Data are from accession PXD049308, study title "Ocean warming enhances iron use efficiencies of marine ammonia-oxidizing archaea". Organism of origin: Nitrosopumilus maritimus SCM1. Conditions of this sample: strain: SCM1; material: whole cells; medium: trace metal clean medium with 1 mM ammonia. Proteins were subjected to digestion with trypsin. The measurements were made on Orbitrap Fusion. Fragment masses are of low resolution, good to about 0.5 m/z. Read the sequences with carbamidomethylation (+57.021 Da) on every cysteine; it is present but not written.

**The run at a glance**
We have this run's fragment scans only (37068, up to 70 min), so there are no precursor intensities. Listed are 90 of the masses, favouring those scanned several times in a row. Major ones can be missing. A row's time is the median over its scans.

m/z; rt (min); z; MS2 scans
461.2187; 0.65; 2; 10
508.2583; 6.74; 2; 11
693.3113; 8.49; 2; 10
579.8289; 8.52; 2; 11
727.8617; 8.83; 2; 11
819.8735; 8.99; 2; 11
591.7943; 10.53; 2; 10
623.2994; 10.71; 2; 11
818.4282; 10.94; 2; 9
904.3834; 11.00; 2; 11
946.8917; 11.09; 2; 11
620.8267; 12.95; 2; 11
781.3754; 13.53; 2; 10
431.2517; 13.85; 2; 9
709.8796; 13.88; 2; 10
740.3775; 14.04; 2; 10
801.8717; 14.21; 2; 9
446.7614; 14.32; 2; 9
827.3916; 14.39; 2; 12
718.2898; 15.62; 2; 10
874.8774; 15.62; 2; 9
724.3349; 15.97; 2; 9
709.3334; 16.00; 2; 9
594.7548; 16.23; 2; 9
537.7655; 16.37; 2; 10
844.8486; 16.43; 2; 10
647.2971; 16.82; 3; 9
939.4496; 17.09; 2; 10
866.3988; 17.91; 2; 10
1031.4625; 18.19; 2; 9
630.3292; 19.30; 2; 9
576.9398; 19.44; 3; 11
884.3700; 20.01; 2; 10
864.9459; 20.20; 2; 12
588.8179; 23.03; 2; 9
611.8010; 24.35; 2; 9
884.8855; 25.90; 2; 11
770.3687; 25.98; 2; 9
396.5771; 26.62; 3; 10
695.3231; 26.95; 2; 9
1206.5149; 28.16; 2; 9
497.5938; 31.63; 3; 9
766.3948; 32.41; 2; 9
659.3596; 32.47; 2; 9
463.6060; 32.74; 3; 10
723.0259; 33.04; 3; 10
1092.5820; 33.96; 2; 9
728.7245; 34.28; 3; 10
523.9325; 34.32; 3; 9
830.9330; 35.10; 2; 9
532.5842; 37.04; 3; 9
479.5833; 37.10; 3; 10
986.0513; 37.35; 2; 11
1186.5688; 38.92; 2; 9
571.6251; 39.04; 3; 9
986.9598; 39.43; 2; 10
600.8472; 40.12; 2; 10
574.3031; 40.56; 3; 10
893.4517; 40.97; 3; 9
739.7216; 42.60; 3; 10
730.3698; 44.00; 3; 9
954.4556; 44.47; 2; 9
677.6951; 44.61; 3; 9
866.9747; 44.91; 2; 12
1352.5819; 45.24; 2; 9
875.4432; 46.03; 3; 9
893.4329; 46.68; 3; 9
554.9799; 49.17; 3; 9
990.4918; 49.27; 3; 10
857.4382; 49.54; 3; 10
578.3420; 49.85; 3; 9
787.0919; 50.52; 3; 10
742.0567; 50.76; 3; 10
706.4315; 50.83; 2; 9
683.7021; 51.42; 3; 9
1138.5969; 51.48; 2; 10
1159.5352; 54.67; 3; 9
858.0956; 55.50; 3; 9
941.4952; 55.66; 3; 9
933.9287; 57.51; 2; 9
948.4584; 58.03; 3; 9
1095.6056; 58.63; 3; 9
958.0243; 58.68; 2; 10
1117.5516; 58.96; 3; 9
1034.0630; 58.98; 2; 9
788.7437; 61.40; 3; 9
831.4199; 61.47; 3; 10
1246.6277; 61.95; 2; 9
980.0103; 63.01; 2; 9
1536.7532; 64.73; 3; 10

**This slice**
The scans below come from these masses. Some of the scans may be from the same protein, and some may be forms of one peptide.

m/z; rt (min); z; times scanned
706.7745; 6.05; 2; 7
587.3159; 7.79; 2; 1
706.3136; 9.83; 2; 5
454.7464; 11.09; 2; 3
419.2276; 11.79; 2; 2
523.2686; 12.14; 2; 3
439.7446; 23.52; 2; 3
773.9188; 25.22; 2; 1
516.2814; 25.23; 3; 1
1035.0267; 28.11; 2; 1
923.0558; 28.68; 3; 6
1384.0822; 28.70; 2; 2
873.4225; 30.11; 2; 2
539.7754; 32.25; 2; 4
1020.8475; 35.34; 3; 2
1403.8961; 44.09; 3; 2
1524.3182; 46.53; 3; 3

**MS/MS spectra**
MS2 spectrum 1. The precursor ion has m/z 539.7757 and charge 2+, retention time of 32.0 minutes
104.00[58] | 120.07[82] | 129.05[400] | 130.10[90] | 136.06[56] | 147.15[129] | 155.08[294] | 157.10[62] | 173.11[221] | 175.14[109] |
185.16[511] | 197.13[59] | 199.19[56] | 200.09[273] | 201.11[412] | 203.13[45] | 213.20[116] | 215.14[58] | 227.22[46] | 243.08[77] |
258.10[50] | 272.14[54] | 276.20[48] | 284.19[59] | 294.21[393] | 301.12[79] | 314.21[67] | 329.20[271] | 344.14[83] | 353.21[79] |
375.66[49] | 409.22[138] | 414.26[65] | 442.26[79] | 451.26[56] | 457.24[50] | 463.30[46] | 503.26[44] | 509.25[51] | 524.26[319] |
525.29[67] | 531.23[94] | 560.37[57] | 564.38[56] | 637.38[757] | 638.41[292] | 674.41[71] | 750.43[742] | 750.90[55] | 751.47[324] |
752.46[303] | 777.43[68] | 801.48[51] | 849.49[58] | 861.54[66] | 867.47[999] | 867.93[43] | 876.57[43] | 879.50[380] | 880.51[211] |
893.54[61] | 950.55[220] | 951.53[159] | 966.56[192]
Peptide: GAAEILDDFK
Match probability: 99%
Source protein: N5-carboxyaminoimidazole ribonucleotide mutase (purE, A9A5N2)
Ions assigned: 120.07 (immonium F) | 129.05 (b2) | 147.15 (y1) | 200.09 (b3) | 276.20 (y2-H2O) | 294.21 (y2) | 301.12 (a4) | 329.20 (b4) | 409.22 (y3) | 414.26 (a5) | 442.26 (b5) | 524.26 (y4) | 525.29 (y4 isotope) | 637.38 (y5) | 638.41 (y5 isotope) | 750.43 (y6) | 861.54 (y7-H2O) | 879.50 (y7) | 880.51 (y7 isotope) | 950.55 (y8) | 951.53 (y8 isotope)

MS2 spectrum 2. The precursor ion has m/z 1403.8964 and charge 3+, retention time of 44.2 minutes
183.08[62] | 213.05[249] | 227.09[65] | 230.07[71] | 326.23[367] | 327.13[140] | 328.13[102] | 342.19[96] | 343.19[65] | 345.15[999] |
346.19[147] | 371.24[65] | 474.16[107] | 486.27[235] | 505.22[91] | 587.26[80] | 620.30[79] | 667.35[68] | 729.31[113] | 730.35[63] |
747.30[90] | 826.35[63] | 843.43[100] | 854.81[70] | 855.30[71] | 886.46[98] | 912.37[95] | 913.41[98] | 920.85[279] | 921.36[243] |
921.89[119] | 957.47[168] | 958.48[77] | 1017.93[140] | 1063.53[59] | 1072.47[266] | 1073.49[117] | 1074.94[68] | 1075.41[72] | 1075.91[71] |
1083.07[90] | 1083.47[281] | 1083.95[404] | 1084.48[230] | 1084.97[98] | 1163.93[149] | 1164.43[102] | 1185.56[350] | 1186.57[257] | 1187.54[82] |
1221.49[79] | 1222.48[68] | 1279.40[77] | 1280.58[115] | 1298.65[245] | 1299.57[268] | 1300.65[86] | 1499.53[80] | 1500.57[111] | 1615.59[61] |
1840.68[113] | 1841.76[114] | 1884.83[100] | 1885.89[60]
Peptide: FVHDDDLDDIINDEDLCPLDPEDYDGDRDTDGCPDN
Match probability: 90%
Source protein: Thrombospondin type 3 repeat (Nmar_1526, A9A4W8)
Ions assigned: 230.07 (y2-H2O) | 345.15 (y3) | 505.22 (y4) | 729.31 (b6) | 730.35 (b6 isotope) | 886.46 (b15 2+) | 920.85 (y16 2+) | 957.47 (b8) | 958.48 (b8 isotope) | 1072.47 (b9) | 1073.49 (b9 isotope) | 1083.47 (y19 2+) | 1164.43 (y10) | 1185.56 (b10 or b20 2+) | 1221.49 (y11) | 1222.48 (y11 isotope) | 1280.58 (b11-H2O) | 1298.65 (b11) | 1499.53 (y13) | 1840.68 (y16) | 1841.76 (y16 isotope) | 1884.83 (b16) | 1885.89 (b16 isotope)

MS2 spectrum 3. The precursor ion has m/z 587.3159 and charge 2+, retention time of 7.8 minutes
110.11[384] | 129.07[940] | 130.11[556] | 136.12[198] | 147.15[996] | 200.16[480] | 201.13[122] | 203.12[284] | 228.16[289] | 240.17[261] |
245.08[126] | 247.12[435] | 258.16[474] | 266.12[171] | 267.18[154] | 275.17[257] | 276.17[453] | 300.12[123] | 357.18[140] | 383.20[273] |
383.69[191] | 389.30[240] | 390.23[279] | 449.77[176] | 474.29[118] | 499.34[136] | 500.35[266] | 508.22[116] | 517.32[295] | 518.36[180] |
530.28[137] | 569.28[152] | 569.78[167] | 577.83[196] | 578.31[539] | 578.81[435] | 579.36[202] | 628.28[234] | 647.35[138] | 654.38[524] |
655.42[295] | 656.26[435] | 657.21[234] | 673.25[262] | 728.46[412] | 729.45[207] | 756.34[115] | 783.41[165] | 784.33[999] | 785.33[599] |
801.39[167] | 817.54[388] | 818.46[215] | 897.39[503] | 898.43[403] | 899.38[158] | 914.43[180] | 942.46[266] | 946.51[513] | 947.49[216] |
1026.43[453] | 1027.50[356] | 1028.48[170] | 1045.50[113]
Peptide: NLEGLENTRK
Match probability: 99%
Source protein: Short-chain dehydrogenase/reductase SDR (Nmar_0634, A9A3A1)
Ions assigned: 129.07 (y1-H2O) | 147.15 (y1) | 200.16 (a2) | 228.16 (b2) | 357.18 (b3) | 499.34 (a5) | 500.35 (y4-H2O) | 518.36 (y4) | 530.28 (y9 2+) | 578.31 (precursor-H2O 2+) | 647.35 (y5) | 656.26 (b6) | 657.21 (b6 isotope) | 817.54 (y7) | 818.46 (y7 isotope) | 946.51 (y8) | 947.49 (y8 isotope)

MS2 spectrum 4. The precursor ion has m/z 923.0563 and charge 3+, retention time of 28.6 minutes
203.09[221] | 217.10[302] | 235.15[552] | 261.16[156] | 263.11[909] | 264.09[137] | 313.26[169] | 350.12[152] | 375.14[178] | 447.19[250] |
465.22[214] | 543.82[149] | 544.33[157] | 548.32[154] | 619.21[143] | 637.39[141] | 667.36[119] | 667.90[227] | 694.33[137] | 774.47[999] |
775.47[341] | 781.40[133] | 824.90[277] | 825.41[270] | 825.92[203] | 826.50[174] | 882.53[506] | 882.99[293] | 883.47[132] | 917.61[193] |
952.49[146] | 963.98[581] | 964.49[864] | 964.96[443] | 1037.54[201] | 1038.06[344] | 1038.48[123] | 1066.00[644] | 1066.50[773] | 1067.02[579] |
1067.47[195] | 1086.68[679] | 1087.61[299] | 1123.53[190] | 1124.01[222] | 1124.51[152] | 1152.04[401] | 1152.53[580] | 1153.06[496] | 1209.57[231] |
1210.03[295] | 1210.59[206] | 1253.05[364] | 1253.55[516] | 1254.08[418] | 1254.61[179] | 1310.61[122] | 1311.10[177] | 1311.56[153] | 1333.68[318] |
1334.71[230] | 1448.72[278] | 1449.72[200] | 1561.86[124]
Peptide: FDSDGDGFYDSIDSCPSKPETWNK
Match probability: 99%
Source protein: Thrombospondin type 3 repeat (Nmar_1526, A9A4W8)
Ions assigned: 235.15 (a2) | 261.16 (y2) | 263.11 (b2) | 350.12 (b3) | 447.19 (b4-H2O or y3) | 465.22 (b4) | 543.82 (y9 2+) | 548.32 (y4) | 619.21 (b6-H2O) | 667.36 (y11 2+) | 694.33 (b7) | 774.47 (y6) | 775.47 (y6 isotope) | 781.40 (y13 2+) | 824.90 (y14 2+) | 882.53 (y15 2+) | 963.98 (y16 2+) | 1066.00 (y18 2+) | 1086.68 (y9) | 1087.61 (y9 isotope) | 1123.53 (y19 2+) | 1152.04 (y20 2+) | 1209.57 (y21 2+) | 1253.05 (y22 2+) | 1254.08 (b22 2+) | 1310.61 (y23 2+) | 1333.68 (y11) | 1334.71 (y11 isotope) | 1448.72 (y12) | 1449.72 (y12 isotope) | 1561.86 (y13)

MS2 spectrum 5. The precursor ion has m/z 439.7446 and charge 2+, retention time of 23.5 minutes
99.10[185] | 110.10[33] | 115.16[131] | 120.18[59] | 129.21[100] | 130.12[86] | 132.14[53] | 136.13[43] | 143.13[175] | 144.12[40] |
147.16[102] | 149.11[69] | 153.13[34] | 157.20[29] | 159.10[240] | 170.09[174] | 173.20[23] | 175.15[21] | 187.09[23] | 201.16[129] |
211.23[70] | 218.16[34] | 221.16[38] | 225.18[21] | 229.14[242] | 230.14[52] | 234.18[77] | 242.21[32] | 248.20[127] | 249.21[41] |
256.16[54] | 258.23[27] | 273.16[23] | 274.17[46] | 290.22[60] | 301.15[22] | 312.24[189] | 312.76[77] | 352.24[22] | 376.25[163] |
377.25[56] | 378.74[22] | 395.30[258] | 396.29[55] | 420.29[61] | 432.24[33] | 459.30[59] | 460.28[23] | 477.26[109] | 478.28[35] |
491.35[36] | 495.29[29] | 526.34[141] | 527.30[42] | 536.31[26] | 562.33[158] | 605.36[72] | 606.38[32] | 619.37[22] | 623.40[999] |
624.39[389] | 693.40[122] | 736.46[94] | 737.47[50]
Peptide: AAIPMFTK
Match probability: 99%
Source protein: Short-chain dehydrogenase/reductase SDR (Nmar_0634, A9A3A1)
Ions assigned: 115.16 (a2) | 120.18 (immonium F) | 129.21 (y1-H2O) | 143.13 (b2) | 147.16 (y1) | 248.20 (y2) | 256.16 (b3) | 312.24 (y5 2+) | 395.30 (y3) | 396.29 (y3 isotope) | 526.34 (y4) | 527.30 (y4 isotope) | 605.36 (y5-H2O) | 623.40 (y5) | 624.39 (y5 isotope) | 736.46 (y6) | 737.47 (y6 isotope)

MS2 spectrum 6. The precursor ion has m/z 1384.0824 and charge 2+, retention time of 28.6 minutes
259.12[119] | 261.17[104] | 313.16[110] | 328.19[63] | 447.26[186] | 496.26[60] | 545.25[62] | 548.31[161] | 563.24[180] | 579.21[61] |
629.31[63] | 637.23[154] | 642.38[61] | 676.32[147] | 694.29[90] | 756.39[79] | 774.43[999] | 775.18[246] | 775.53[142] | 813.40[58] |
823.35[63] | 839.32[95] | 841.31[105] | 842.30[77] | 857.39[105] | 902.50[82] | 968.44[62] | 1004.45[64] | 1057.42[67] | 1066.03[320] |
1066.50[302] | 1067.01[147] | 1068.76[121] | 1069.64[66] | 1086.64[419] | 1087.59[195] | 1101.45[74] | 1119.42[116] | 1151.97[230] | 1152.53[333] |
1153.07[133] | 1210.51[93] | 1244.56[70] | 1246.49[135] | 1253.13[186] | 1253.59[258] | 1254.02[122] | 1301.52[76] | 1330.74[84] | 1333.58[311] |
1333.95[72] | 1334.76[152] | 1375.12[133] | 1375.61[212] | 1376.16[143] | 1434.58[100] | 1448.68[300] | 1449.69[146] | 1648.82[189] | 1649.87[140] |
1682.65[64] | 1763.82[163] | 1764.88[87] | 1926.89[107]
The same neutral mass as scan 4, in a different charge state and at about the same time. Shared peaks include scan 4's y2, y4, y6, y9, y11, y12, y18 2+ and y22 2+.
Peptide: FDSDGDGFYDSIDSCPSKPETWNK
Match probability: 99%
Source protein: Thrombospondin type 3 repeat (Nmar_1526, A9A4W8)
Ions assigned: 261.17 (y2) | 447.26 (y3) | 548.31 (y4) | 637.23 (b6) | 676.32 (b7-H2O) | 694.29 (b7) | 756.39 (y6-H2O) | 774.43 (y6) | 813.40 (a8) | 823.35 (b8-H2O) | 841.31 (b8) | 902.50 (y7) | 1004.45 (b9) | 1066.03 (y18 2+) | 1086.64 (y9) | 1087.59 (y9 isotope) | 1101.45 (b10-H2O) | 1119.42 (b10) | 1151.97 (y20 2+ or b21-H2O 2+) | 1246.49 (y10) | 1253.13 (y22 2+) | 1301.52 (b12-H2O) | 1333.58 (y11) | 1375.12 (precursor-H2O 2+) | 1434.58 (b13) | 1448.68 (y12) | 1449.69 (y12 isotope) | 1648.82 (y14) | 1649.87 (y14 isotope) | 1763.82 (y15) | 1764.88 (y15 isotope) | 1926.89 (y16)

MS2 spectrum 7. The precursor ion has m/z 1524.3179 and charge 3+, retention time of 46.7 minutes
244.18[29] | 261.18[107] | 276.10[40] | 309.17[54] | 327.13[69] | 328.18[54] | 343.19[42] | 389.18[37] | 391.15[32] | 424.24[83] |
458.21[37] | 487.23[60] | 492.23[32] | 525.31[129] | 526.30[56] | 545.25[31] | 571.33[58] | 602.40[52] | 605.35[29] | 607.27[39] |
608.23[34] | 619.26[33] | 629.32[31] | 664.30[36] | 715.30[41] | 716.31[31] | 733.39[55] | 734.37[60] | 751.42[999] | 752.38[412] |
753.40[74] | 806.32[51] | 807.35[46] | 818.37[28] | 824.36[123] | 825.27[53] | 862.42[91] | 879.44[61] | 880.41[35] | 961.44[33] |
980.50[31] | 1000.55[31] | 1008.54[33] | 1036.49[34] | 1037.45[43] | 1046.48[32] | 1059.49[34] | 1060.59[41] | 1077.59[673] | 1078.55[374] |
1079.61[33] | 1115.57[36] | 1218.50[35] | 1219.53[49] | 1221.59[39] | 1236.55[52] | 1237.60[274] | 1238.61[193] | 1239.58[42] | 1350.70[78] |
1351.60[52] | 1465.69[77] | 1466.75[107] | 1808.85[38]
Peptide: unassigned

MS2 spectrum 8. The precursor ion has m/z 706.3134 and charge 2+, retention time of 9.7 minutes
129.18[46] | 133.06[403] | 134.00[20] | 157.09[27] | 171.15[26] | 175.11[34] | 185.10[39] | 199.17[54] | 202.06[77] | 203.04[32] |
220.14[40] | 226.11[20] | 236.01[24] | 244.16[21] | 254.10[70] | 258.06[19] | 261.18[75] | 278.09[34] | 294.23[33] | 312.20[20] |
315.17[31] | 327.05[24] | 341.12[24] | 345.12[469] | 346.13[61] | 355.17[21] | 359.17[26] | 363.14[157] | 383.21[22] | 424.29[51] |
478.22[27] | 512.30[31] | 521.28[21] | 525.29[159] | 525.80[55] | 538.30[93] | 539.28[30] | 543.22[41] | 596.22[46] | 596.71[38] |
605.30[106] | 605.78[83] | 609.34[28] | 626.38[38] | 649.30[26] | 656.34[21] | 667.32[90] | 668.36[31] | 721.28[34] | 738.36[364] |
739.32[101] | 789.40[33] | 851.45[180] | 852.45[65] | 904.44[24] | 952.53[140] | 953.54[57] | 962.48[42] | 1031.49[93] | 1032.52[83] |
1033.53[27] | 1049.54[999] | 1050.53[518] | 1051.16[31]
Peptide: DSCPTIAENYNK
Match probability: 99%
Source protein: Thrombospondin type 3 repeat (Nmar_1526, A9A4W8)
Ions assigned: 129.18 (y1-H2O) | 175.11 (a2) | 185.10 (b2-H2O) | 244.16 (y2-NH3) | 261.18 (y2) | 345.12 (b3-H2O) | 363.14 (b3) | 424.29 (y3) | 521.28 (y4-NH3) | 525.29 (y9 2+) | 538.30 (y4) | 539.28 (y4 isotope) | 543.22 (b5-H2O) | 605.30 (y10 2+) | 656.34 (b6-H2O) | 667.32 (y5) | 668.36 (y5 isotope) | 721.28 (y6-NH3) | 738.36 (y6) | 739.32 (y6 isotope) | 851.45 (y7) | 852.45 (y7 isotope) | 952.53 (y8) | 953.54 (y8 isotope) | 1031.49 (y9-H2O) | 1049.54 (y9) | 1050.53 (y9 isotope)

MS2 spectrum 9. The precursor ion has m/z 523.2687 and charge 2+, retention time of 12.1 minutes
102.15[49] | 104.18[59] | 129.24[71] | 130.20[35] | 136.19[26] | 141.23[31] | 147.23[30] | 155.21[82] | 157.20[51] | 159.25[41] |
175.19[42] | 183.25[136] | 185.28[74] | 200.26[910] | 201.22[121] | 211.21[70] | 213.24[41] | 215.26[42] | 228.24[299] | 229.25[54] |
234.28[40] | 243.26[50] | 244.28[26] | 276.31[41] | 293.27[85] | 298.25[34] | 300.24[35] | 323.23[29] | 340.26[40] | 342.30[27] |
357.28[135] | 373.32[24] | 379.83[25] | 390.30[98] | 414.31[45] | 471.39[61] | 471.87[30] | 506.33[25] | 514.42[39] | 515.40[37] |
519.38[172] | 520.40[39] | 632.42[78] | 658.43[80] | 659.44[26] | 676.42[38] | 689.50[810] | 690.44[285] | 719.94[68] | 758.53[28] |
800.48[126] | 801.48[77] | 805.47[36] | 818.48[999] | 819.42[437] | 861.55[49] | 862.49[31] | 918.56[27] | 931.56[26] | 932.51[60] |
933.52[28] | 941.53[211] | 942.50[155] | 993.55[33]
Compared with scan 3, this peptide measures about 128.09 Da lighter. Recurring here: scan 3's b2 and b3. Shifted by that mass: scan 3's y4 to 390.30 (y3 here), y5 to 519.38 (y4 here), y7 to 689.50 (y6 here), y8 to 818.48 (y7 here).
Peptide: NLEGLENTR
Match probability: 99%
Source protein: Short-chain dehydrogenase/reductase SDR (Nmar_0634, A9A3A1)
Ions assigned: 157.20 (y1-H2O) | 175.19 (y1) | 200.26 (a2) | 211.21 (b2-NH3) | 228.24 (b2) | 276.31 (y2) | 340.26 (b3-NH3) | 357.28 (b3) | 373.32 (y3-NH3) | 390.30 (y3) | 414.31 (b4) | 514.42 (precursor-H2O 2+) | 519.38 (y4) | 520.40 (y4 isotope) | 632.42 (y5) | 689.50 (y6) | 690.44 (y6 isotope) | 800.48 (y7-H2O) | 818.48 (y7) | 819.42 (y7 isotope) | 931.56 (y8)

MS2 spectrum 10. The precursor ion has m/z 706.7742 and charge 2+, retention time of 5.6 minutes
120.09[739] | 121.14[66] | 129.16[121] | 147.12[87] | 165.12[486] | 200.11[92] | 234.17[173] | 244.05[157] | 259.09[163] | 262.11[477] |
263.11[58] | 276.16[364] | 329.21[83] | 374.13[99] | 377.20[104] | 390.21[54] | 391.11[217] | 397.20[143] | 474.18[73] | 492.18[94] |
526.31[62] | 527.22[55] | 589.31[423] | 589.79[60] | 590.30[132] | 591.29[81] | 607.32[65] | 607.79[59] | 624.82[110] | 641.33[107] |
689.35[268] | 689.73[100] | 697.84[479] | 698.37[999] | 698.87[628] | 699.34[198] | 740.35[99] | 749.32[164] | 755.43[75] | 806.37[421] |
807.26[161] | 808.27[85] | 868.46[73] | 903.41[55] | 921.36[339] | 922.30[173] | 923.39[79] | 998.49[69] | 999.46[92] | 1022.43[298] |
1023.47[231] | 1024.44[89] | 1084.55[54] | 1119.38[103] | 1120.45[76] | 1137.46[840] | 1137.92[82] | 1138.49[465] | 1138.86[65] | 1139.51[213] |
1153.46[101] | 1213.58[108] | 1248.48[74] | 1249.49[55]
Peptide: FQDTDGCPDDSR
Match probability: 99%
Source protein: Thrombospondin type 3 repeat (Nmar_1526, A9A4W8)
Ions assigned: 259.09 (b2-NH3) | 262.11 (y2) | 276.16 (b2) | 374.13 (b3-NH3) | 377.20 (y3) | 391.11 (b3) | 492.18 (y4 or b4) | 589.31 (y5) | 607.32 (b5) | 697.84 (precursor-H2O 2+) | 749.32 (y6) | 806.37 (y7) | 921.36 (y8) | 922.30 (y8 isotope) | 1022.43 (y9) | 1023.47 (y9 isotope) | 1119.38 (y10-H2O) | 1137.46 (y10) | 1248.48 (y11-NH3) | 1249.49 (y11-NH3 isotope)

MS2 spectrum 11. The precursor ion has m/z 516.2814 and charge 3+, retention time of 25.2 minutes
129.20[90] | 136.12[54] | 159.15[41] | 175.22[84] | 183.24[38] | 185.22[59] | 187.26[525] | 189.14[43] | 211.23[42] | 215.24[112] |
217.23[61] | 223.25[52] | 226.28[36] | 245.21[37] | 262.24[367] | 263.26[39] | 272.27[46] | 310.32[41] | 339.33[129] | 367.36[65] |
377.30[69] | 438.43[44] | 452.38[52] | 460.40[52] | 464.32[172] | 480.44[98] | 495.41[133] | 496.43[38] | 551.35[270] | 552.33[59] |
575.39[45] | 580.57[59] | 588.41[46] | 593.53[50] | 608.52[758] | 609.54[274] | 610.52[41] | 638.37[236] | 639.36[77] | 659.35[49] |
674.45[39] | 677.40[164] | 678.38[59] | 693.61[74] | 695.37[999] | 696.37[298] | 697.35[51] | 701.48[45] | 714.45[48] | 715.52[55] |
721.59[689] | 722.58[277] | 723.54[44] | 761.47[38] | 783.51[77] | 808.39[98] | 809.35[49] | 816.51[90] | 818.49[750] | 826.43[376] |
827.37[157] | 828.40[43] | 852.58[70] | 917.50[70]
Peptide: KPLVGIIMGSSSDSR
Match probability: 99%
Source protein: N5-carboxyaminoimidazole ribonucleotide mutase (purE, A9A5N2)
Ions assigned: 175.22 (y1) | 189.14 (y3 2+) | 226.28 (b2) | 245.21 (y2-NH3) | 262.24 (y2) | 339.33 (b3) | 377.30 (y3) | 438.43 (b4) | 464.32 (y4) | 495.41 (b5) | 496.43 (b5 isotope) | 551.35 (y5) | 552.33 (y5 isotope) | 608.52 (b6) | 609.54 (b6 isotope) | 638.37 (y6) | 639.36 (y6 isotope) | 677.40 (y7-H2O) | 695.37 (y7) | 696.37 (y7 isotope) | 721.59 (b7) | 722.58 (b7 isotope) | 808.39 (y8-H2O) | 826.43 (y8) | 827.37 (y8 isotope) | 852.58 (b8)

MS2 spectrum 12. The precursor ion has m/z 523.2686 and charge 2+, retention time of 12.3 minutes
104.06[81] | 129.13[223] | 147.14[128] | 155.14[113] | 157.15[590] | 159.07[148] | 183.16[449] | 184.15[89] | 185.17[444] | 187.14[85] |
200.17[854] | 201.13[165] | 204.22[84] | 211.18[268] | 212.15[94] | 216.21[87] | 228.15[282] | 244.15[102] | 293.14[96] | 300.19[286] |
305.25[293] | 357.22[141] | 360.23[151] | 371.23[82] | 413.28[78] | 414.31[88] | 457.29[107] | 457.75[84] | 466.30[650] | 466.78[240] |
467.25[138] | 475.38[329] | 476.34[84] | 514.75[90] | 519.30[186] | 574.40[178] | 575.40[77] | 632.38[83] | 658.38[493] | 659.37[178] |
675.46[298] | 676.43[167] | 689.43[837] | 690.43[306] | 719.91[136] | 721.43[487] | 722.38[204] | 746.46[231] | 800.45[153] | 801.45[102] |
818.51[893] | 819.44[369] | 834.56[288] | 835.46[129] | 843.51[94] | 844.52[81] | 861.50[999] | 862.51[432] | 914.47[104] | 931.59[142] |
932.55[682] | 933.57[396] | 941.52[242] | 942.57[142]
Same precursor as scan 9 and at about the same time. Shared peaks include scan 9's b2, b3, b4, y4, y5, y6, y7 and y8.
Peptide: NLEGLENTR
Match probability: 99%
Source protein: Short-chain dehydrogenase/reductase SDR (Nmar_0634, A9A3A1)
Ions assigned: 157.15 (y1-H2O) | 200.17 (a2) | 211.18 (b2-NH3) | 228.15 (b2) | 357.22 (b3) | 414.31 (b4) | 466.30 (y8 2+) | 519.30 (y4) | 632.38 (y5) | 689.43 (y6) | 690.43 (y6 isotope) | 800.45 (y7-H2O) | 801.45 (y7-H2O isotope) | 818.51 (y7) | 819.44 (y7 isotope) | 914.47 (y8-NH3) | 931.59 (y8)

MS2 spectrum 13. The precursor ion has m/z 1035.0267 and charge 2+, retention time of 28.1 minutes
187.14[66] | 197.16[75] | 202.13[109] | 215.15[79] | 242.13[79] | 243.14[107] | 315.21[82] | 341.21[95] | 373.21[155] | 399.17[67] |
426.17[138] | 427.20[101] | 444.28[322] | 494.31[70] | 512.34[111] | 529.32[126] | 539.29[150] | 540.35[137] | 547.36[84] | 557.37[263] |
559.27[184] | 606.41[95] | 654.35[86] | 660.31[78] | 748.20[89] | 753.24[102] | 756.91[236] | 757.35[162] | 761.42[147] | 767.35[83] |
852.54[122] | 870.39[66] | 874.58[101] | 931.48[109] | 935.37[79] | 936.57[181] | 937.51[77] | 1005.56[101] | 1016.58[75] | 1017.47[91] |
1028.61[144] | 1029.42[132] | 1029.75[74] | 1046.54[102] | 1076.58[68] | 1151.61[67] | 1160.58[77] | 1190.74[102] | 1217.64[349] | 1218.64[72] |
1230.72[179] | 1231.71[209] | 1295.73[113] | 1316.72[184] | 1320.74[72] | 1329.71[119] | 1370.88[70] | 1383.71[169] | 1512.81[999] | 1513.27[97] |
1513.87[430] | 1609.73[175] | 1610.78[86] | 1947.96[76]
Peptide: EISNIPVVGNGDITTPEDAK
Match probability: 98%
Source protein: TIM-barrel protein, nifR3 family (Nmar_1525, A9A4W7)
Ions assigned: 215.15 (a2) | 243.14 (b2) | 315.21 (y3-H2O) | 426.17 (b4-H2O) | 444.28 (b4) | 529.32 (a5) | 539.29 (b5-H2O) | 557.37 (b5) | 559.27 (y5) | 654.35 (b6) | 660.31 (y6) | 756.91 (y15 2+) | 761.42 (y7) | 852.54 (b8) | 870.39 (y17 2+) | 874.58 (y8) | 1005.56 (b10-H2O) | 1028.61 (y10-H2O) | 1046.54 (y10) | 1160.58 (y11) | 1217.64 (y12) | 1218.64 (y12 isotope) | 1316.72 (y13) | 1512.81 (y15)

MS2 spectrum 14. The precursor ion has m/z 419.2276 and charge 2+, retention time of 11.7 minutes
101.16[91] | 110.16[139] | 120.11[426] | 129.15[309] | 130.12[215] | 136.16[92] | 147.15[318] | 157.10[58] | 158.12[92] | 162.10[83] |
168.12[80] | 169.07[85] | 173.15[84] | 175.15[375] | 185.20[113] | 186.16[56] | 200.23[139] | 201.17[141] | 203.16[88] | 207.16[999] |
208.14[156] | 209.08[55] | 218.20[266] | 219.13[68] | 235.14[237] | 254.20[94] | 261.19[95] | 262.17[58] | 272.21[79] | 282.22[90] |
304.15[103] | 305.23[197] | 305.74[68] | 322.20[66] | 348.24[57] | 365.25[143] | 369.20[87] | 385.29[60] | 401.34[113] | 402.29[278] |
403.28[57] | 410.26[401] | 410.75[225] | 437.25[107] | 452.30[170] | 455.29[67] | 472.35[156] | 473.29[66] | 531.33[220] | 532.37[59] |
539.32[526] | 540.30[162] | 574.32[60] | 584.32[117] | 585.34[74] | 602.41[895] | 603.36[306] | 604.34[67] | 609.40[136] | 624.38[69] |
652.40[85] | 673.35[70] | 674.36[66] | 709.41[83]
Peptide: QGLSSFAK
Match probability: 99%
Source protein: N5-carboxyaminoimidazole ribonucleotide mutase (purE, A9A5N2)
Ions assigned: 101.16 (a1) | 120.11 (immonium F) | 129.15 (y1-H2O) | 147.15 (y1) | 158.12 (a2) | 168.12 (b2-H2O) | 169.07 (b2-NH3) | 186.16 (b2) | 200.23 (y2-H2O) | 201.17 (y2-NH3) | 218.20 (y2) | 282.22 (b3-NH3) | 348.24 (y3-NH3) | 365.25 (y3) | 369.20 (b4-NH3) | 410.26 (precursor-H2O 2+) | 452.30 (y4) | 455.29 (b5-H2O) | 473.29 (b5) | 539.32 (y5) | 540.30 (y5 isotope) | 602.41 (b6-H2O) | 603.36 (b6-H2O isotope) | 652.40 (y6) | 673.35 (b7-H2O) | 709.41 (y7)

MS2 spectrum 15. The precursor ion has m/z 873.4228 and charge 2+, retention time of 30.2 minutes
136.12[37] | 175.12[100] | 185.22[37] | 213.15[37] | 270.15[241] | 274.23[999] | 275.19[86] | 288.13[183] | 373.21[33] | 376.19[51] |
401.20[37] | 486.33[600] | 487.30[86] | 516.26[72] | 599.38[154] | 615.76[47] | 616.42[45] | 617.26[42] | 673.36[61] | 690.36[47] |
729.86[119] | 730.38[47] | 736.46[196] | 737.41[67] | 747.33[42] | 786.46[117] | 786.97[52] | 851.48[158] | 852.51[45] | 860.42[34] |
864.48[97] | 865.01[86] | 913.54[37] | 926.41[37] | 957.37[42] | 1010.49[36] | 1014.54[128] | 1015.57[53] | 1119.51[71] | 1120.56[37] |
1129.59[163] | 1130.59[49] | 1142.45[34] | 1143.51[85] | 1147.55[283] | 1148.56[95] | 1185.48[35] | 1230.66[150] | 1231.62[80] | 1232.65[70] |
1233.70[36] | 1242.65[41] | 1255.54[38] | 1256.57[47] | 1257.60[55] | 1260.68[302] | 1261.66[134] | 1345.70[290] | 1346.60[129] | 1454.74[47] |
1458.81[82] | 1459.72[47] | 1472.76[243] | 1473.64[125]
Peptide: SSLLDTDYDHIPDVR
Match probability: 99%
Source protein: Thrombospondin type 3 repeat (Nmar_1526, A9A4W8)
Ions assigned: 136.12 (immonium Y) | 175.12 (b2 or y1) | 270.15 (b3-H2O) | 274.23 (y2) | 288.13 (b3) | 373.21 (a4) | 401.20 (b4) | 486.33 (y4) | 487.30 (y4 isotope) | 516.26 (b5) | 599.38 (y5 or b6-H2O) | 615.76 (y10 2+) | 673.36 (y11 2+) | 729.86 (y12 2+) | 736.46 (y6) | 737.41 (y6 isotope) | 786.46 (y13 2+ or b14 2+) | 851.48 (y7) | 852.51 (y7 isotope) | 864.48 (precursor-H2O 2+) | 1010.49 (b9) | 1014.54 (y8) | 1015.57 (y8 isotope) | 1119.51 (a10) | 1129.59 (y9) | 1130.59 (y9 isotope) | 1147.55 (b10) | 1148.56 (b10 isotope) | 1230.66 (y10) | 1231.62 (y10 isotope) | 1242.65 (b11-H2O) | 1260.68 (b11) | 1261.66 (b11 isotope) | 1345.70 (y11) | 1346.60 (y11 isotope) | 1454.74 (b13-H2O) | 1458.81 (y12) | 1459.72 (y12 isotope) | 1472.76 (b13) | 1473.64 (b13 isotope)

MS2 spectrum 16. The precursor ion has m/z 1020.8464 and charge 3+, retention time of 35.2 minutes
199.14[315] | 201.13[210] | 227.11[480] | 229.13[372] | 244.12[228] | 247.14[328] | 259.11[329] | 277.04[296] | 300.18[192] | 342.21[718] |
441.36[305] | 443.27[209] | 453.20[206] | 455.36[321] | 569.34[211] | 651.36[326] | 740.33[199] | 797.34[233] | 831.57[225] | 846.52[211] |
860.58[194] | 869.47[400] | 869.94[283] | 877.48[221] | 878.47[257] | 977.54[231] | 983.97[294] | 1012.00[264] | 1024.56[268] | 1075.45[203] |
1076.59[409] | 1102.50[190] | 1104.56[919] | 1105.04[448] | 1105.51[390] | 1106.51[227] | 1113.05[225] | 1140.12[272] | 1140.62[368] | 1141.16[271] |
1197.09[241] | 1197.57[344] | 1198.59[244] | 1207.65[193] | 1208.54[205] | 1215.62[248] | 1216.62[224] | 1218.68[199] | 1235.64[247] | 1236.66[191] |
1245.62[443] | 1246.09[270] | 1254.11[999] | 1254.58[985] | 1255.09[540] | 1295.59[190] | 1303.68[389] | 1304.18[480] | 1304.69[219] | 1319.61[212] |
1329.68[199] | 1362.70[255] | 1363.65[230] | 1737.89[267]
Peptide: IDILVNNAGAINDPIHFHEMQNSEIQK
Match probability: 99%
Source protein: Short-chain dehydrogenase/reductase SDR (Nmar_0634, A9A3A1)
Ions assigned: 201.13 (a2) | 229.13 (b2) | 259.11 (y4 2+) | 342.21 (b3) | 455.36 (b4) | 651.36 (b6-NH3) | 846.52 (y7) | 860.58 (y14-H2O 2+) | 869.47 (y14 2+) | 977.54 (y8) | 983.97 (y16 2+) | 1104.56 (y19 2+) | 1140.12 (y20 2+) | 1197.09 (y21 2+) | 1208.54 (b12) | 1254.11 (y22 2+) | 1303.68 (y23 2+) | 1737.89 (y14)

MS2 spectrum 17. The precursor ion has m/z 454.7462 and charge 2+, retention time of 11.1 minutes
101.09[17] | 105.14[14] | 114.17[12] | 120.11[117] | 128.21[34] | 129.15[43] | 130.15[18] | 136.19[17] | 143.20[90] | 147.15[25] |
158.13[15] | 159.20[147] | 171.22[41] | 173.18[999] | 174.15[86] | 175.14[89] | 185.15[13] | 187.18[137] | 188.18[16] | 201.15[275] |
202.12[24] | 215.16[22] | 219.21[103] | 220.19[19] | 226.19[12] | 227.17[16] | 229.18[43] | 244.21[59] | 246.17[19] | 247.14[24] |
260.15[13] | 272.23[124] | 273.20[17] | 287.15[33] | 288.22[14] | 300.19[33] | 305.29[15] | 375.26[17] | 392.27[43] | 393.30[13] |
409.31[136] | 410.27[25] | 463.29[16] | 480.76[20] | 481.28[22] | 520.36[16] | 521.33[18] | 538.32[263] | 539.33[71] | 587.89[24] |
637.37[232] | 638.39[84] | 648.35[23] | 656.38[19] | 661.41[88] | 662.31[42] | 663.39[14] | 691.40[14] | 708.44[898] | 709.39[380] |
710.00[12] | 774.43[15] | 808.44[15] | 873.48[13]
Peptide: SIAVEYAR
Match probability: 99%
Source protein: Short-chain dehydrogenase/reductase SDR (Nmar_0634, A9A3A1)
Ions assigned: 173.18 (a2) | 175.14 (y1) | 201.15 (b2) | 229.18 (y2-NH3) | 244.21 (a3) | 272.23 (b3) | 392.27 (y3-NH3) | 393.30 (y3-NH3 isotope) | 409.31 (y3) | 410.27 (y3 isotope) | 538.32 (y4) | 539.33 (y4 isotope) | 637.37 (y5) | 638.39 (y5 isotope) | 708.44 (y6) | 709.39 (y6 isotope)

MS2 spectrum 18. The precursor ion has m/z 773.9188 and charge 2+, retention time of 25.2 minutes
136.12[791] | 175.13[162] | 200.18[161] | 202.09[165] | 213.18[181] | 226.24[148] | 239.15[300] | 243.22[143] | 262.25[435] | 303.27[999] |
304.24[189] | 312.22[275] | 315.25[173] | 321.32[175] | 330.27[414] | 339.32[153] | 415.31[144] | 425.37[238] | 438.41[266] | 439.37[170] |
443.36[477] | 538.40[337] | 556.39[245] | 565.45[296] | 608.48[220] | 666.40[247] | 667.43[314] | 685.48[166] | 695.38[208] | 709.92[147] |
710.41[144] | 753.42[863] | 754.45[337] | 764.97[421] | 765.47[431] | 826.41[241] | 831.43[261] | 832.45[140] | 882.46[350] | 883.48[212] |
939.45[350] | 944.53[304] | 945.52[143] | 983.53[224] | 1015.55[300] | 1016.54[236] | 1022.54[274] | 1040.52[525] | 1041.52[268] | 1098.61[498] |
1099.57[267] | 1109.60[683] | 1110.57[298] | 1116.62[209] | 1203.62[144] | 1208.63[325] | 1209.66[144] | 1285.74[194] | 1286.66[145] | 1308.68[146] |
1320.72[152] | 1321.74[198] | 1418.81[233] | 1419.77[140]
The same neutral mass as scan 11, in a different charge state and at about the same time. Recurring here: scan 11's b2, b3, b4, b6, y1, y2, y7 and y8.
Peptide: KPLVGIIMGSSSDSR
Match probability: 99%
Source protein: N5-carboxyaminoimidazole ribonucleotide mutase (purE, A9A5N2)
Ions assigned: 175.13 (y1) | 226.24 (b2) | 262.25 (y2) | 321.32 (b3-H2O) | 339.32 (b3) | 438.41 (b4) | 608.48 (b6) | 695.38 (y7) | 709.92 (y14 2+) | 764.97 (precursor-H2O 2+) | 826.41 (y8) | 939.45 (y9) | 1109.60 (y11) | 1110.57 (y11 isotope) | 1208.63 (y12) | 1209.66 (y12 isotope) | 1285.74 (b13) | 1286.66 (b13 isotope) | 1321.74 (y13) | 1418.81 (y14) | 1419.77 (y14 isotope)

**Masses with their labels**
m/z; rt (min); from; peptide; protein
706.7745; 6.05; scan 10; FQDTDGCPDDSR; Thrombospondin type 3 repeat (A9A4W8)
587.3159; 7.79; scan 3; NLEGLENTRK; Short-chain dehydrogenase/reductase SDR (A9A3A1)
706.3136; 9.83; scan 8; DSCPTIAENYNK; Thrombospondin type 3 repeat (A9A4W8)
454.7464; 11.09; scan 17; SIAVEYAR; Short-chain dehydrogenase/reductase SDR (A9A3A1)
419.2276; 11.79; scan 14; QGLSSFAK; purE
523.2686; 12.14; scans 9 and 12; NLEGLENTR; Short-chain dehydrogenase/reductase SDR (A9A3A1)
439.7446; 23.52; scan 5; AAIPMFTK; Short-chain dehydrogenase/reductase SDR (A9A3A1)
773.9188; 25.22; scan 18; KPLVGIIMGSSSDSR; purE
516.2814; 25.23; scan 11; KPLVGIIMGSSSDSR; purE
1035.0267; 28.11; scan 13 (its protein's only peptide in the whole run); EISNIPVVGNGDITTPEDAK; TIM-barrel protein, nifR3 family (A9A4W7) (rests on one peptide)
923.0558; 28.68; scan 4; FDSDGDGFYDSIDSCPSKPETWNK; Thrombospondin type 3 repeat (A9A4W8)
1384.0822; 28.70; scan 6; FDSDGDGFYDSIDSCPSKPETWNK; Thrombospondin type 3 repeat (A9A4W8)
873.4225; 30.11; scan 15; SSLLDTDYDHIPDVR; Thrombospondin type 3 repeat (A9A4W8)
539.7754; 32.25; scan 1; GAAEILDDFK; purE
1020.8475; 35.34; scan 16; IDILVNNAGAINDPIHFHEMQNSEIQK; Short-chain dehydrogenase/reductase SDR (A9A3A1)
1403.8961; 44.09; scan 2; FVHDDDLDDIINDEDLCPLDPEDYDGDRDTDGCPDN; Thrombospondin type 3 repeat (A9A4W8)
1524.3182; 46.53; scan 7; unknown; -

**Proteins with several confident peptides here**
- Scans 1, 11, 14 and 18: 3 peptides of N5-carboxyaminoimidazole ribonucleotide mutase (purE, A9A5N2). These scans cover residues 6-20, 24-33 and 180-187 of its 191 residues.
- Scans 2, 4, 6, 8, 10 and 15: 5 peptides of Thrombospondin type 3 repeat (Nmar_1526, A9A4W8). These scans cover residues 437-463, 545-556, 647-670 and 687-722 of its 722 residues.
- Scans 3, 5, 9, 12, 16 and 17: 5 peptides of Short-chain dehydrogenase/reductase SDR (Nmar_0634, A9A3A1). These scans cover residues 38-47, 82-108 and 161-176 of its 253 residues.